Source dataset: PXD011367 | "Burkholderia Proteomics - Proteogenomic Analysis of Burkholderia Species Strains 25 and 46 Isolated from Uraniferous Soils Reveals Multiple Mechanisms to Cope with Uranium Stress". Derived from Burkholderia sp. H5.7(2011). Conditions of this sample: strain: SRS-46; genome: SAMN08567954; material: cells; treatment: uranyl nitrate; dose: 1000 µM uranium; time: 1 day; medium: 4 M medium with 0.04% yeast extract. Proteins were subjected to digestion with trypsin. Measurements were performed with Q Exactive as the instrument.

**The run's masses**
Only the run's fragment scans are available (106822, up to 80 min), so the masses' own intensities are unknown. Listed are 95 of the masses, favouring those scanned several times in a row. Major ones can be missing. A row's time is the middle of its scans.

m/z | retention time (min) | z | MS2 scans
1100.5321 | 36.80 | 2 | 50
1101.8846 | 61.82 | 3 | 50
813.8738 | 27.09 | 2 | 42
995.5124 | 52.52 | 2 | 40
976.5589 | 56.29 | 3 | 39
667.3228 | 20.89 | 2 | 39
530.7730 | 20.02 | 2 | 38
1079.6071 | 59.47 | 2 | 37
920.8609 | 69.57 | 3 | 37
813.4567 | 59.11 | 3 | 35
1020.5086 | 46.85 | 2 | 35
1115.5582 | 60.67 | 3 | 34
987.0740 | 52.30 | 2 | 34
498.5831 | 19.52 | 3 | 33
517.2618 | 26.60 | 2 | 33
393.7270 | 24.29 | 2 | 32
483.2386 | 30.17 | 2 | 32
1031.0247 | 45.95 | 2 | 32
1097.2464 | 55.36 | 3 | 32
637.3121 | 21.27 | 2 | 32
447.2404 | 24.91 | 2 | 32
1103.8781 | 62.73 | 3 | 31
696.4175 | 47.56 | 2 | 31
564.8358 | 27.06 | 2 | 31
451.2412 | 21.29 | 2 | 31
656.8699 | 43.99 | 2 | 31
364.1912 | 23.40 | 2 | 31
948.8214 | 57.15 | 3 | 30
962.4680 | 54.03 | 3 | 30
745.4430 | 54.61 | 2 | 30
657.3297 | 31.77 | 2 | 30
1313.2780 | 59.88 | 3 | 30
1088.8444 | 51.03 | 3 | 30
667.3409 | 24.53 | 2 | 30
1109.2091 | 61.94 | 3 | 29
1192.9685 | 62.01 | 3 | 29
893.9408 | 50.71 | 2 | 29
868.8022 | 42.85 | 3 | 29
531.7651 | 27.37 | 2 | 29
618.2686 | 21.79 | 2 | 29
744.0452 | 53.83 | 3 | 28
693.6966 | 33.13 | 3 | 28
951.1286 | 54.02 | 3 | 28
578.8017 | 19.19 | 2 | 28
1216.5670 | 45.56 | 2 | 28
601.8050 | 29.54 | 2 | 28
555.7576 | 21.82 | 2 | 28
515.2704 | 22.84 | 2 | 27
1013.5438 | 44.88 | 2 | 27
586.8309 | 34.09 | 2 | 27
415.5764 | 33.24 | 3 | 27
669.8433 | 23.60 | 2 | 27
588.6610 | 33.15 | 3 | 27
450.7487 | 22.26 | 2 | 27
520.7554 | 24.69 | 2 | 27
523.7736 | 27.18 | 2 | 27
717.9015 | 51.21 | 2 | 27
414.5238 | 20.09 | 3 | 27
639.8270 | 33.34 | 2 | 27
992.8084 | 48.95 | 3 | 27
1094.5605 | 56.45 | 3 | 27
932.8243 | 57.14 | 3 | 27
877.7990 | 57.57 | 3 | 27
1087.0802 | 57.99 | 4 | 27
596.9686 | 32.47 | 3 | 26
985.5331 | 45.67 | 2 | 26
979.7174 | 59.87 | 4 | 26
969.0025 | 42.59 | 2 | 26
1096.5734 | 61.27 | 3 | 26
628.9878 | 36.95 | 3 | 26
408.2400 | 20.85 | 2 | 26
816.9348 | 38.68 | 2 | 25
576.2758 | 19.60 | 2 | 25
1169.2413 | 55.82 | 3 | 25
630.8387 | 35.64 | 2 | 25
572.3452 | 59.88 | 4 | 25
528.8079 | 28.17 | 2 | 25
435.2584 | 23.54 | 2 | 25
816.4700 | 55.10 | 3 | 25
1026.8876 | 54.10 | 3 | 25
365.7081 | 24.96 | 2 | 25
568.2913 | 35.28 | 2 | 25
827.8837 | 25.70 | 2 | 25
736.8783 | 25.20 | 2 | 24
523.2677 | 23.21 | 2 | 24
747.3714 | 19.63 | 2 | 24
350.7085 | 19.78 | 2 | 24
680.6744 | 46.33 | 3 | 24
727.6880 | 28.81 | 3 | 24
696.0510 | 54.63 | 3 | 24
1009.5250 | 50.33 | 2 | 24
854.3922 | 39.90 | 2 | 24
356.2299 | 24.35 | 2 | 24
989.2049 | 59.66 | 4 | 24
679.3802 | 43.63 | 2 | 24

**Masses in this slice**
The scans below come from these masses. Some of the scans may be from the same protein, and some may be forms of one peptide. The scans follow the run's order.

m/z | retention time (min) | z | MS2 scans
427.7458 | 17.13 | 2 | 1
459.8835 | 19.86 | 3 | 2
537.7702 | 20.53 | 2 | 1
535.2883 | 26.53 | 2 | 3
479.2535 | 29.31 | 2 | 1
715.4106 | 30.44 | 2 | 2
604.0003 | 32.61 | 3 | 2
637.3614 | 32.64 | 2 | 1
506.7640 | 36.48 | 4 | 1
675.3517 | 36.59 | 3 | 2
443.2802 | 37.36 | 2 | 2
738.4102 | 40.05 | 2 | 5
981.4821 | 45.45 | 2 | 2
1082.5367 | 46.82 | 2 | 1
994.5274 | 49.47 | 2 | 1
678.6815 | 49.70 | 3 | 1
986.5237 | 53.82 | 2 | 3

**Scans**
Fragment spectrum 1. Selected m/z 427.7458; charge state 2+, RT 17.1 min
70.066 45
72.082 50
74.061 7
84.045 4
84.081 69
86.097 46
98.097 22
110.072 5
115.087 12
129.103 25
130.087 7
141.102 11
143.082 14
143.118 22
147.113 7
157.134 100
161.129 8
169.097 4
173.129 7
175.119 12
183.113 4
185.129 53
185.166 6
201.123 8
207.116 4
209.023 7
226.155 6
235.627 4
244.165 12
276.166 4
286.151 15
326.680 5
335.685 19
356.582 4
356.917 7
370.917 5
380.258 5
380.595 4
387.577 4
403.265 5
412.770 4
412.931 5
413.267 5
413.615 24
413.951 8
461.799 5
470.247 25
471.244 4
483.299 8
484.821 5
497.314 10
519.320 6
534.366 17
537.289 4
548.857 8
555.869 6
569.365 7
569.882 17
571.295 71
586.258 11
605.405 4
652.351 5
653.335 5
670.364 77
Top hit: AIVTGHTR
Estimated probability: 0.99
Runners-up: none found
Protein: Short-chain dehydrogenase (WJ96_12235, A0AAW3MUW4, Burkholderia ubonensis)
Explained peaks:
157.134 a2
670.364 y6
571.295 y5
185.129 b2
72.082 imm. V
86.097 imm. L/I
470.247 y4
335.685 y6²⁺
286.151 y5²⁺
175.119 y1
201.123 internal VT
74.061 imm. T
173.129 internal VT-CO
652.351 y6-H2O
110.072 imm. H
326.680 y6-H2O²⁺
653.335 y6-NH3
276.166 y2
183.113 internal VT-H2O
235.627 y4²⁺

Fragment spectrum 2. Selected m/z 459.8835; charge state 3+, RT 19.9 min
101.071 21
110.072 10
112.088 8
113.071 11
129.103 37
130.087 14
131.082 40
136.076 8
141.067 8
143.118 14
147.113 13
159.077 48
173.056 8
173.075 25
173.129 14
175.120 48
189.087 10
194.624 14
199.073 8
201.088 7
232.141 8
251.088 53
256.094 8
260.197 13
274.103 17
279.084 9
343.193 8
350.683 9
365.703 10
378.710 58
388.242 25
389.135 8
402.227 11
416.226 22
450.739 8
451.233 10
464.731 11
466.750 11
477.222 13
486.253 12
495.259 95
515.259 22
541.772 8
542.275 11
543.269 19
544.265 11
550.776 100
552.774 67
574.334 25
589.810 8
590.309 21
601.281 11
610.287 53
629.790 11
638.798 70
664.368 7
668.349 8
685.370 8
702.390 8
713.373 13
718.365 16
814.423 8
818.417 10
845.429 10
Top hit: TGDDGTTGLGDGRR
Estimated probability: 0.99
Runners-up: none found
Protein: Cobalamin adenosyltransferase (VL15_32005, A0A0J5W9C8, Burkholderia cepacia)
Explained peaks:
495.259 y10²⁺
638.798 y13²⁺
552.774 y11²⁺
610.287 y12²⁺
175.120 y1
159.077 b2
131.082 a2
388.242 y3
416.226 y8²⁺
543.269 y5-NH3
274.103 b3
194.624 y3²⁺
713.373 y7-NH3
486.253 y10-H2O²⁺
601.281 y12-H2O²⁺
466.750 y9²⁺
542.275 y5-H2O
544.265 y11-NH3²⁺
629.790 y13-H2O²⁺
365.703 y7²⁺
814.423 y8-NH3
112.088 imm. R-NH3
141.067 b2-H2O
173.056 internal GD
389.135 b4
256.094 b3-H2O

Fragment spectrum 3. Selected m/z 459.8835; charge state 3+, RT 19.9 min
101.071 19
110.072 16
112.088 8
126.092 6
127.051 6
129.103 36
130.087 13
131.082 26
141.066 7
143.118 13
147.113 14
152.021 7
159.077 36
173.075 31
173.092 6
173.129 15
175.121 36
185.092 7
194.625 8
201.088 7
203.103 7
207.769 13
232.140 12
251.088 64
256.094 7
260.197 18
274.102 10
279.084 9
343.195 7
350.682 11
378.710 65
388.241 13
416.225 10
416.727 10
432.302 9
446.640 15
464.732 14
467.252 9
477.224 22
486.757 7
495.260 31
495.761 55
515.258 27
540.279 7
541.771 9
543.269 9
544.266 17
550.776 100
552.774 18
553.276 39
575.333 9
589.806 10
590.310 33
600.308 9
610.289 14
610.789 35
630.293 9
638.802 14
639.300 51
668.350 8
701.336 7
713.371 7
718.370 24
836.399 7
The same precursor as scan 2 and at about the same time. Shared peaks include scan 2's y1, y3, y3²⁺, y8²⁺, y10²⁺, y11²⁺, y12²⁺ and y13²⁺.
Top hit: TGDDGTTGLGDGRR
Estimated probability: 0.99
Runners-up: none found
Protein: Cobalamin adenosyltransferase (VL15_32005, A0A0J5W9C8, Burkholderia cepacia)
Explained peaks:
159.077 b2
175.121 y1
495.260 y10²⁺
131.082 a2
552.774 y11²⁺
544.266 y11-NH3²⁺
638.802 y13²⁺
610.289 y12²⁺
388.241 y3
274.102 b3
416.727 y8²⁺ 13C
416.225 y8²⁺
543.269 y5-NH3
630.293 y13-NH3²⁺
112.088 imm. R-NH3
194.625 y3²⁺
713.371 y7-NH3
141.066 b2-H2O
256.094 b3-H2O

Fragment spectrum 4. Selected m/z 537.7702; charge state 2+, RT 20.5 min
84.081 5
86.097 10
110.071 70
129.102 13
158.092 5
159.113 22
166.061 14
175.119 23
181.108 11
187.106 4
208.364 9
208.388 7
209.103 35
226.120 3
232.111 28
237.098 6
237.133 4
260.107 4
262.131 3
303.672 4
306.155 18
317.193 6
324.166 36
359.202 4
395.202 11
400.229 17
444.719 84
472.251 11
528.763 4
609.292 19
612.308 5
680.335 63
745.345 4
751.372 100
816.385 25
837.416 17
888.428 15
Top hit: SVHAAYEAAR
Estimated probability: 0.99
Runners-up: none found
Protein: Fimbrial protein (WI38_19530, A0A117XTU0, Burkholderia ubonensis)
Explained peaks:
751.372 y7
444.719 y8²⁺
110.071 imm. H
680.335 y6
324.166 b3
209.103 internal HA
175.119 y1
159.113 a2
609.292 y5
306.155 b3-H2O
888.428 y8
395.202 b4
181.108 internal HA-CO
317.193 y3
158.092 y1-NH3
528.763 p-H2O²⁺
237.133 internal VH
187.106 b2

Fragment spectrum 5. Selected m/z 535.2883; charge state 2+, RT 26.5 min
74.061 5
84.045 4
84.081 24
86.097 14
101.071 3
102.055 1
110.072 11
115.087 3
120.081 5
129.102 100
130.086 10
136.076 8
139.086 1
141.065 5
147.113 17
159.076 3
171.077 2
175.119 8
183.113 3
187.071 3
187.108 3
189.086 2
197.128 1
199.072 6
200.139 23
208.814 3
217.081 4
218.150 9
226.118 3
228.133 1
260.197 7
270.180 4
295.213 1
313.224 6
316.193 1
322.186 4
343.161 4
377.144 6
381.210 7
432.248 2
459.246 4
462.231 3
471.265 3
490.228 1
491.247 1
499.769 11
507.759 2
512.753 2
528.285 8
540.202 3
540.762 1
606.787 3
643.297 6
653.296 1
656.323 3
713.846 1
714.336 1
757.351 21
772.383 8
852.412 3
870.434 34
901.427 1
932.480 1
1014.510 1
Top hit: AKINDFYAK
Estimated probability: 0.99
Runners-up: none found
Protein: ABC transporter permease (WI38_07685, A0A117XX71, Burkholderia ubonensis)
Explained peaks:
129.102 y1-H2O
870.434 y7
84.081 imm. K-NH3
200.139 b2
757.351 y6
147.113 y1
86.097 imm. L/I
499.769 y8²⁺
130.086 y1-NH3
218.150 y2
528.285 y4
136.076 imm. Y
381.210 y3
377.144 internal NDF
313.224 b3
120.081 imm. F
343.161 internal IND
183.113 b2-NH3
462.231 b8²⁺
295.213 b3-H2O
228.133 internal IN
490.228 internal INDF

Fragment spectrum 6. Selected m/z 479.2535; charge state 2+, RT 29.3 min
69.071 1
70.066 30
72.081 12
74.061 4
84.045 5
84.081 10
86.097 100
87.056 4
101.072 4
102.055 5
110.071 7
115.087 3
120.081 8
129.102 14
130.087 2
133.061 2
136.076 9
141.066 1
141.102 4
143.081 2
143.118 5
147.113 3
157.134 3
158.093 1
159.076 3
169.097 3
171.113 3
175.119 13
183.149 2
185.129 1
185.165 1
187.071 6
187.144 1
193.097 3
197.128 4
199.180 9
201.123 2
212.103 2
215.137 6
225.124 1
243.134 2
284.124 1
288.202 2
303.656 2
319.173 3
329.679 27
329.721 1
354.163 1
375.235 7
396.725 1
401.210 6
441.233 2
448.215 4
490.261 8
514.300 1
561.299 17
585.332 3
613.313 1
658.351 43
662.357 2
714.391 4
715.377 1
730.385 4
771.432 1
Top hit: ADIPADSLR
Estimated probability: 0.99
Runners-up: none found
Protein: Type VI secretion system (tssK-6, A0AAE8NBD1, Burkholderia cepacia)
Explained peaks:
86.097 imm. L/I
658.351 y6
70.066 imm. P
329.679 y6²⁺
561.299 y5
175.119 y1
490.261 y4
375.235 y3
187.071 b2
141.102 internal PA-CO
159.076 a2
169.097 internal PA
288.202 y2
201.123 internal SL
158.093 y1-NH3
771.432 y7
284.124 internal PAD

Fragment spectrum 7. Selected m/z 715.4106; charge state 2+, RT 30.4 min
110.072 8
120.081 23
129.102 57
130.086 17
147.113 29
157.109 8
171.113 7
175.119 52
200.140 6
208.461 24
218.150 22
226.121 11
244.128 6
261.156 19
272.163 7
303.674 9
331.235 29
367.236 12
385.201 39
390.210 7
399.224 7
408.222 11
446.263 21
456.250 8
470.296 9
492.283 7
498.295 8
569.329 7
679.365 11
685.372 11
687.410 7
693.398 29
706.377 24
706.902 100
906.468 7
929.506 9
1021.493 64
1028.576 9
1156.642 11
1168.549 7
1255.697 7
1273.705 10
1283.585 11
Top hit: RALTATESVVQVR
Estimated probability: 0.99
Runners-up: none found
Protein: Fimbrial protein (WI38_19530, A0A117XTU0, Burkholderia ubonensis)
Explained peaks:
706.902 p-NH3²⁺
175.119 y1
1156.642 b11
1273.705 y12
929.506 b9
1028.576 b10
456.250 b9-H2O²⁺
157.109 y1-H2O
1255.697 b12
687.410 y6

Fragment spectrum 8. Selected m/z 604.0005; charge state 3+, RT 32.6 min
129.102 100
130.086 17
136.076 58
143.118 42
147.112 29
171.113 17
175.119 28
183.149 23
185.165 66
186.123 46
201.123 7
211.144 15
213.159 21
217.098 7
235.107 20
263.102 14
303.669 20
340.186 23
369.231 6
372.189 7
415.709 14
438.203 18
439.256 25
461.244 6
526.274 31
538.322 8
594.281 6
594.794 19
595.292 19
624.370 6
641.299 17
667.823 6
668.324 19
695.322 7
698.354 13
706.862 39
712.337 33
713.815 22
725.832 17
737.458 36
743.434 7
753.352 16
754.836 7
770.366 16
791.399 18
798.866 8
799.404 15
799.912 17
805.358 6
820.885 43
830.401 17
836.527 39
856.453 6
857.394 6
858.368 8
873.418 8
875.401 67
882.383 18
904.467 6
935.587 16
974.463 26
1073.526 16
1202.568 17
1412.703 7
Top hit: VLGKPIEVVYADHQNK
Estimated probability: 0.99
Runners-up: none found
Protein: ABC transporter permease (WI38_07685, A0A117XX71, Burkholderia ubonensis)
Explained peaks:
129.102 y1-H2O
875.401 y7
185.165 a2
136.076 imm. Y
186.123 internal GK
143.118 internal LG-CO
706.862 y12²⁺
836.527 b8
737.458 b7
712.337 y6
526.274 y4
147.112 y1
974.463 y8
439.256 internal PIEV
183.149 internal PI-CO
340.186 internal PIE
213.159 b2
235.107 internal YA
438.203 y7²⁺
171.113 internal LG
641.299 y5
1202.568 y10
130.086 y1-NH3
935.587 b9
1073.526 y9
211.144 internal PI
698.354 y12-NH3²⁺
858.368 y7-NH3
538.322 internal PIEVV
1412.703 y12
372.189 y3-NH3
857.394 y7-H2O
369.231 b7²⁺

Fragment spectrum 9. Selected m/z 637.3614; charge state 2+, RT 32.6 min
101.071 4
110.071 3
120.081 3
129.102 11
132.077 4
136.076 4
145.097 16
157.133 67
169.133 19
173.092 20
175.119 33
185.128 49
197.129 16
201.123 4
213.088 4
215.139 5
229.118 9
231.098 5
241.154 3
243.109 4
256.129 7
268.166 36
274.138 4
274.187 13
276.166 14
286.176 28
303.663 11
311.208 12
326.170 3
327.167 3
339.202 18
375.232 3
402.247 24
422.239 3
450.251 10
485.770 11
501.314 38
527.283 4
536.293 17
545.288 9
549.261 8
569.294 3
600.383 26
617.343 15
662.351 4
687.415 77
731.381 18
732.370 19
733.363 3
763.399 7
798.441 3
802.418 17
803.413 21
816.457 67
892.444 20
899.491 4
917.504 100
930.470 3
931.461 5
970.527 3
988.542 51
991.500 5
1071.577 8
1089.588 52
Top hit: ALTATESVVQVR
Estimated probability: 0.99
Runners-up: none found
Protein: Fimbrial protein (WI38_19530, A0A117XTU0, Burkholderia ubonensis)
Explained peaks:
917.504 y8
687.415 y6
157.133 a2
816.457 y7
1089.588 y10
988.542 y9
185.128 b2
501.314 y4
268.166 b3-H2O
175.119 y1
286.176 b3
600.383 y5
402.247 y3
173.092 internal TA
339.202 b4-H2O
536.293 y10-H2O²⁺
197.129 internal LT-H2O
145.097 internal TA-CO
274.187 y2
485.770 y9-H2O²⁺
450.251 y8-H2O²⁺
1071.577 y10-H2O
256.129 internal TAT-H2O
215.139 internal LT
231.098 internal TE
899.491 y8-H2O
101.071 imm. Q
213.088 internal TE-H2O
274.138 internal TAT
569.294 b6-H2O
798.441 y7-H2O
970.527 y9-H2O

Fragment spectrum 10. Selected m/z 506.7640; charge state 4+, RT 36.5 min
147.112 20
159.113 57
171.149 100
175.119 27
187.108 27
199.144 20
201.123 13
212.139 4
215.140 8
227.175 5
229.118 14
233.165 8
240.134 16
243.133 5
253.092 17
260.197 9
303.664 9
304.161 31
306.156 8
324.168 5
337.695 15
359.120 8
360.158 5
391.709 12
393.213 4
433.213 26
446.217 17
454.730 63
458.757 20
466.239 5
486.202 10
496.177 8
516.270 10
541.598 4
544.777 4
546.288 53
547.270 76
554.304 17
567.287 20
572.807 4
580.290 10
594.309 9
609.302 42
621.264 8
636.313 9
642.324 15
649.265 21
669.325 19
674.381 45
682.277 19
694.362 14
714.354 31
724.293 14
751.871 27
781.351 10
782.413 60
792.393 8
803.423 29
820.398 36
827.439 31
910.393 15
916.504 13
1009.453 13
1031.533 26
Top hit: VVSVHDNEIDLEKIEER
Estimated probability: 0.99
Runners-up: none found
Protein: UPF0250 protein WK53_25490 (WK53_25490, A0AAW3NKQ9, Burkholderia ubonensis)
Explained peaks:
171.149 a2
547.270 y13³⁺
159.113 internal VS-CO
546.288 y4
674.381 y5
609.302 y15³⁺
820.398 y13²⁺
304.161 y2
803.423 y6
751.871 y12²⁺
175.119 y1
187.108 internal VS
1031.533 y8
458.757 y7²⁺
199.144 b2
253.092 internal HD
642.324 y16³⁺
337.695 y5²⁺
694.362 y11²⁺
229.118 internal ID
916.504 y7
201.123 internal ID-CO
516.270 y8²⁺
580.290 y14³⁺
359.120 internal DNE
215.140 internal EI-CO
306.156 internal SVH-H2O
496.177 internal HDNE
243.133 internal EI
324.168 internal SVH
393.213 y6-H2O²⁺

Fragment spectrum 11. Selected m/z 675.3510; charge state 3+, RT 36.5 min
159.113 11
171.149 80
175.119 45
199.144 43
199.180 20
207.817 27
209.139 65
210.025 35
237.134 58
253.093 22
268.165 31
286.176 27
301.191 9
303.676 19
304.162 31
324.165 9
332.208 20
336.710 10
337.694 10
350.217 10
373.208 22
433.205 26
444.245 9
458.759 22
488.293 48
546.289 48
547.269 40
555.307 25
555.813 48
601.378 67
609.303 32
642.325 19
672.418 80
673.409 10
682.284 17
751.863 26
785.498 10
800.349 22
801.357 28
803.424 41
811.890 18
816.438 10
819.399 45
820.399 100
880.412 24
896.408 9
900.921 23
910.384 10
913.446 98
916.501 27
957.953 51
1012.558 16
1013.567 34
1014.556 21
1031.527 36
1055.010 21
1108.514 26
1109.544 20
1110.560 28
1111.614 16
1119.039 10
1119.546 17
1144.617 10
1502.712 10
The same neutral mass as scan 10, in a different charge state and at about the same time. The peaks in common include that scan's y6, y7, y7²⁺, y8, y12²⁺, y13²⁺, y15³⁺ and y16³⁺.
Top hit: VVSVHDNEIDLEKIEER
Estimated probability: 0.99
Runners-up: none found
Protein: UPF0250 protein WK53_25490 (WK53_25490, A0AAW3NKQ9, Burkholderia ubonensis)
Explained peaks:
820.399 y13²⁺
913.446 y15²⁺
171.149 a2
209.139 internal VH-CO
237.134 internal VH
546.289 y4
175.119 y1
199.144 b2
803.424 y6
1031.527 y8
609.303 y15³⁺
304.162 y2
268.165 b3-H2O
286.176 b3
916.501 y7
751.863 y12²⁺
433.205 y3
1108.514 b10
880.412 b8
458.759 y7²⁺
253.093 internal HD
642.325 y16³⁺
811.890 y13-NH3²⁺
337.694 y5²⁺
1144.617 y9
1502.712 y12
324.165 internal SVH

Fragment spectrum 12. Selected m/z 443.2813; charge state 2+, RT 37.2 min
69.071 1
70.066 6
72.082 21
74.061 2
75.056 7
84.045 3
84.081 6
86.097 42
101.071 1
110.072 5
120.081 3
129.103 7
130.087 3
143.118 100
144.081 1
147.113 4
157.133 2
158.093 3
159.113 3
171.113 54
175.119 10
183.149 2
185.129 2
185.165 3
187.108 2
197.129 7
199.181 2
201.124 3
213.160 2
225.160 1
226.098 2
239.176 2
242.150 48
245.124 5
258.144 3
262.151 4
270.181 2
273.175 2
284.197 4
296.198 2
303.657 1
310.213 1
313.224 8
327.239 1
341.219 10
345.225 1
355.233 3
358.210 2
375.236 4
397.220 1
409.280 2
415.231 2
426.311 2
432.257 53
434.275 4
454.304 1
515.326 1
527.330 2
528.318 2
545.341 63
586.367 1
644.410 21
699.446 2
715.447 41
Top hit: GIAVLGLSR
Estimated probability: 0.99
Runners-up: none found
Protein: Short-chain dehydrogenase (WJ96_12235, A0AAW3MUW4, Burkholderia ubonensis)
Explained peaks:
143.118 a2
545.341 y5
171.113 b2
432.257 y4
242.150 b3
86.097 imm. L/I
715.447 y7
644.410 y6
72.082 imm. V
175.119 y1
341.219 b4
313.224 a4
245.124 y2-NH3
375.236 y3
284.197 internal IAV
434.275 p-H2O²⁺
262.151 y2
185.165 internal VL-CO
201.124 internal LS
258.144 internal GLS
158.093 y1-NH3
415.231 y4-NH3
273.175 y5²⁺
528.318 y5-NH3
213.160 internal VL
426.311 a5
157.133 internal IA-CO
185.129 internal IA
527.330 y5-H2O
270.181 internal VLG
358.210 y3-NH3
454.304 b5

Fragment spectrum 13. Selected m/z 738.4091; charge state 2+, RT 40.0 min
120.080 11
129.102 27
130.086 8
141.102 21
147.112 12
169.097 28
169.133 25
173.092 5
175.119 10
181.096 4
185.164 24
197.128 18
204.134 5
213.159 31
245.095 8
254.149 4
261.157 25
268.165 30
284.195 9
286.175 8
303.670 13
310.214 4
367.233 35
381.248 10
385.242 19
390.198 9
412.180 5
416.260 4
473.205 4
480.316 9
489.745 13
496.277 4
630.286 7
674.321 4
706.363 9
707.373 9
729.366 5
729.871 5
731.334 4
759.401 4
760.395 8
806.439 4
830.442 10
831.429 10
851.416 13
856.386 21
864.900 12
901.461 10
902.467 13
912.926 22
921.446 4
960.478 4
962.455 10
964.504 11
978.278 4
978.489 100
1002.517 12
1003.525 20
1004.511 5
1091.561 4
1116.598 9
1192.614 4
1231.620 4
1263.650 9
Top hit: VLATIPGEQAFTTK
Estimated probability: 0.65
Runners-up: VIATIPGEQAFTTK, 0.25
I/L variants: identical fragment masses.
Protein: ABC transporter permease (WI38_07685, A0A117XX71, Burkholderia ubonensis)
Explained peaks (first sequence):
978.489 y9
367.233 b4-H2O
213.159 b2
268.165 internal IPG
129.102 y1-H2O
185.164 a2
385.242 b4
489.745 y9²⁺
147.112 y1
120.080 imm. F
1263.650 y12
480.316 b5-H2O
284.195 b3
286.175 internal LAT
130.086 y1-NH3
630.286 internal PGEQAF
412.180 internal PGEQ
1192.614 y11
960.478 y9-H2O
496.277 y4
1091.561 y10

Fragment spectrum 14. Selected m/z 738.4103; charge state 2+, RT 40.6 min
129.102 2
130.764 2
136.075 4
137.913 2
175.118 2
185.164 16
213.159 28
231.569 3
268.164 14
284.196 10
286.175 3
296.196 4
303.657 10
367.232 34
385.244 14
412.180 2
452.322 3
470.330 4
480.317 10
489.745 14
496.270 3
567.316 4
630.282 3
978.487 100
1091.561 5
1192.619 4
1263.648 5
Top hit: VLATIPGEQAFTTK
Estimated probability: 0.65
Runners-up: VIATIPGEQAFTTK, 0.25
I/L variants: identical fragment masses.
Protein: ABC transporter permease (WI38_07685, A0A117XX71, Burkholderia ubonensis)
Explained peaks (first sequence):
978.487 y9
367.232 b4-H2O
213.159 b2
185.164 a2
489.745 y9²⁺
385.244 b4
268.164 internal IPG
284.196 b3
480.317 b5-H2O
1091.561 y10
1263.648 y12
1192.619 y11
567.316 y5
496.270 y4
286.175 internal LAT
630.282 internal PGEQAF
412.180 internal PGEQ
129.102 y1-H2O

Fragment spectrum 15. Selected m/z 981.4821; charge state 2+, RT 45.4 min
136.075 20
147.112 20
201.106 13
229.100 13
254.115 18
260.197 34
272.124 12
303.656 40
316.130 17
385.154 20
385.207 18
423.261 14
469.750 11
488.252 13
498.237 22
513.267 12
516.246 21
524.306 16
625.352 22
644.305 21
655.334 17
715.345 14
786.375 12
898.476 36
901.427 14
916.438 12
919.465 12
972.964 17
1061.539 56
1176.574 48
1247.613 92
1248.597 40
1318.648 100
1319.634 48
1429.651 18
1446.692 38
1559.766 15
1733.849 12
Top hit: MPSSLQAADYSSVTTYLK
Estimated probability: 0.99
Runners-up: none found
Protein: ABC transporter permease (WI38_07685, A0A117XX71, Burkholderia ubonensis)
Explained peaks:
1318.648 y12
1247.613 y11
1061.539 y9
1176.574 y10
1446.692 y13
898.476 y8
260.197 y2
498.237 b5-H2O
625.352 y5
644.305 b6
516.246 b5
147.112 y1
385.154 b4-H2O
136.075 imm. Y
385.207 internal PSSL
254.115 internal PSS-H2O
972.964 p-NH3²⁺
316.130 b3
524.306 y4
423.261 y3
715.345 b7
229.100 b2
488.252 a5
201.106 a2
272.124 internal PSS
1733.849 y16
513.267 internal PSSLQ
786.375 b8

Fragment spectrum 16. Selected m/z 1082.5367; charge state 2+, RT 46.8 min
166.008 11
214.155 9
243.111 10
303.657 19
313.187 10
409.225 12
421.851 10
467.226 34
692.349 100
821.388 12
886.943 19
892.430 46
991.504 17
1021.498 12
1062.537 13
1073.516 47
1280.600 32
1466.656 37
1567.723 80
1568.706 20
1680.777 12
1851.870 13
Top hit: QLANGITGESMAVAEPWYAR
Estimated probability: 0.99
Runners-up: none found
Protein: Fimbrial protein (WI38_19530, A0A117XTU0, Burkholderia ubonensis)
Explained peaks:
692.349 y5
1567.723 y14
1073.516 p-H2O²⁺
892.430 y7
1466.656 y13
467.226 b5-NH3
1280.600 y11
991.504 y8
1851.870 y17
1062.537 y9
821.388 y6
409.225 y3
1680.777 y15
313.187 b3
243.111 internal ANG
214.155 a2

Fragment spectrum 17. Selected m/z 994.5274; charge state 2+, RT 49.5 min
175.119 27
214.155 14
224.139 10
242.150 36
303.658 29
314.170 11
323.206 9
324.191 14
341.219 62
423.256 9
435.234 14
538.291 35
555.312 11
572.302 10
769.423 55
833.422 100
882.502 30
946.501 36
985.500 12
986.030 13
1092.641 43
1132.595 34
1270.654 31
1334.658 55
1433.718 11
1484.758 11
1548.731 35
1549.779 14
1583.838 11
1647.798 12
Top hit: QLVVDVSDSVLPVSDLM(ox)R
Estimated probability: 0.99
Runners-up: none found
Protein: Fimbrial protein (WI38_19530, A0A117XTU0, Burkholderia ubonensis)
Explained peaks:
833.422 y7
341.219 b3
769.423 y7-CH4SO
1334.658 y12
242.150 b2
946.501 y8
538.291 b5-NH3
1548.731 y14
1132.595 y10
1270.654 y12-CH4SO
882.502 y8-CH4SO
175.119 y1
214.155 a2
324.191 b3-NH3
435.234 y3
985.500 p-H2O²⁺
1647.798 y15
1433.718 y13
555.312 b5
314.170 internal VVD
1484.758 y14-CH4SO
224.139 b2-H2O
423.256 b4-NH3
323.206 b3-H2O

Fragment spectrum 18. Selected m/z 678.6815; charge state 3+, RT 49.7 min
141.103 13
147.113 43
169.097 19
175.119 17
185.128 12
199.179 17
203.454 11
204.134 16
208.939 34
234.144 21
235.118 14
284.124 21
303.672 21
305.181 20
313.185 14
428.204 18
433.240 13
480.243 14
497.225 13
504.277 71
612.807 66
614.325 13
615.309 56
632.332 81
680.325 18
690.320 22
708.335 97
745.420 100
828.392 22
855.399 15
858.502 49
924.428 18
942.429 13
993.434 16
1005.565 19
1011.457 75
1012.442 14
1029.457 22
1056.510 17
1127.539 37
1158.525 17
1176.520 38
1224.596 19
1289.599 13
Top hit: HPLSASDFSSFLLQAQASK
Estimated probability: 0.99
Runners-up: none found
Protein: ABC transporter permease (WI38_07685, A0A117XX71, Burkholderia ubonensis)
Explained peaks:
745.420 y7
708.335 b7
632.332 y6
1011.457 b10-H2O
504.277 y5
615.309 y6-NH3
858.502 y8
147.113 y1
1176.520 b11
1029.457 b10
690.320 b7-H2O
234.144 y2
305.181 y3
1005.565 y9
428.204 b8²⁺
924.428 b9-H2O
1158.525 b11-H2O
855.399 b8
235.118 b2
313.185 internal LQA
614.325 y6-H2O
433.240 y4
1289.599 b12
942.429 b9

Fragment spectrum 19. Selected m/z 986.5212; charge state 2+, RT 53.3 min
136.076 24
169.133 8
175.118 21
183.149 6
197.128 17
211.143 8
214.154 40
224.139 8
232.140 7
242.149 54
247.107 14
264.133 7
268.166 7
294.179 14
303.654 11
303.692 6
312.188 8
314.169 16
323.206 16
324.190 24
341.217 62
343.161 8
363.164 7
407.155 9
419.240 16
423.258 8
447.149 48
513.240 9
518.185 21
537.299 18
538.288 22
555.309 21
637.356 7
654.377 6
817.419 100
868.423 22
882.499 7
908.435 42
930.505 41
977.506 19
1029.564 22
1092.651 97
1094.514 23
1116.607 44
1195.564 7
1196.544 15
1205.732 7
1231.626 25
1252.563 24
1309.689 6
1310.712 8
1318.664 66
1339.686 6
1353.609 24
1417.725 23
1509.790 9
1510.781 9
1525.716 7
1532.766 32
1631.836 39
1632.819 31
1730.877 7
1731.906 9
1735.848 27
Compared with scan 17, the neutral mass is about 16.01 Da lighter. Shared peaks include scan 17's b2, b3, b5 and y1. Moved by the same mass: scan 17's y7 to 817.419, y8 to 930.505, y10 to 1116.607, y12 to 1318.664, y13 to 1417.725.
Top hit: QLVVDVSDSVLPVSDLMR
Estimated probability: 0.99
Runners-up: none found
Protein: Fimbrial protein (WI38_19530, A0A117XTU0, Burkholderia ubonensis)
Explained peaks:
817.419 y7
1318.664 y12
341.217 b3
242.149 b2
1116.607 y10
930.505 y8
214.154 a2
1631.836 y15
1532.766 y14
1231.626 y11
324.190 b3-NH3
1417.725 y13
538.288 b5-NH3
1029.564 y9
555.309 b5
175.118 y1
977.506 p-H2O²⁺
537.299 b5-H2O
197.128 internal PV
314.169 internal VVD
419.240 y3
323.206 b3-H2O
224.139 b2-H2O
423.258 b4-NH3
211.143 internal LP
169.133 internal PV-CO
1730.877 y16
637.356 b6-NH3
183.149 internal LP-CO
654.377 b6

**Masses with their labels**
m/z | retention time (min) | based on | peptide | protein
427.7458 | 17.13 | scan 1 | AIVTGHTR | Short-chain dehydrogenase (A0AAW3MUW4)
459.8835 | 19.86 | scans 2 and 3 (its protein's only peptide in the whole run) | TGDDGTTGLGDGRR | Cobalamin adenosyltransferase (A0A0J5W9C8) (rests on one peptide)
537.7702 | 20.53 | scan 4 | SVHAAYEAAR | Fimbrial protein (A0A117XTU0)
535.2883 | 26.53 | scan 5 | AKINDFYAK | ABC transporter permease (A0A117XX71)
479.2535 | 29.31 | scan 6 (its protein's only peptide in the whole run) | ADIPADSLR | tssK-6 (rests on one peptide)
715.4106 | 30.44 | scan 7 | RALTATESVVQVR | Fimbrial protein (A0A117XTU0)
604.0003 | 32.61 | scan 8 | VLGKPIEVVYADHQNK | ABC transporter permease (A0A117XX71)
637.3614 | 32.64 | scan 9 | ALTATESVVQVR | Fimbrial protein (A0A117XTU0)
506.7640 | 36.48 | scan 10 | VVSVHDNEIDLEKIEER | UPF0250 protein WK53_25490 (A0AAW3NKQ9)
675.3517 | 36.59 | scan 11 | VVSVHDNEIDLEKIEER | UPF0250 protein WK53_25490 (A0AAW3NKQ9)
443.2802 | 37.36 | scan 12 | GIAVLGLSR | Short-chain dehydrogenase (A0AAW3MUW4)
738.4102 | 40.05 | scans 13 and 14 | VLATIPGEQAFTTK (I or L uncertain) | ABC transporter permease (A0A117XX71)
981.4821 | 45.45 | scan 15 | MPSSLQAADYSSVTTYLK | ABC transporter permease (A0A117XX71)
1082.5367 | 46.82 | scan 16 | QLANGITGESMAVAEPWYAR | Fimbrial protein (A0A117XTU0)
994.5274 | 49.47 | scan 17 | QLVVDVSDSVLPVSDLM(ox)R | Fimbrial protein (A0A117XTU0)
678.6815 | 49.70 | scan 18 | HPLSASDFSSFLLQAQASK | ABC transporter permease (A0A117XX71)
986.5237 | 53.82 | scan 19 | QLVVDVSDSVLPVSDLMR | Fimbrial protein (A0A117XTU0)

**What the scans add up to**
- Scans 1 and 12: 2 peptides of Short-chain dehydrogenase (WJ96_12235, A0AAW3MUW4, Burkholderia ubonensis). These scans cover residues 13-20 and 34-42 of its 255 residues.
- Scans 4, 7, 9, 16, 17 and 19: 5 peptides of Fimbrial protein (WI38_19530, A0A117XTU0, Burkholderia ubonensis). These scans cover residues 68-85, 131-143, 291-300 and 377-396 of its 404 residues.
- Scans 5, 8, 13, 14, 15 and 18: 5 peptides of ABC transporter permease (WI38_07685, A0A117XX71, Burkholderia ubonensis). These scans cover residues 64-79, 201-219, 299-316, 336-344 and 377-390 of its 399 residues.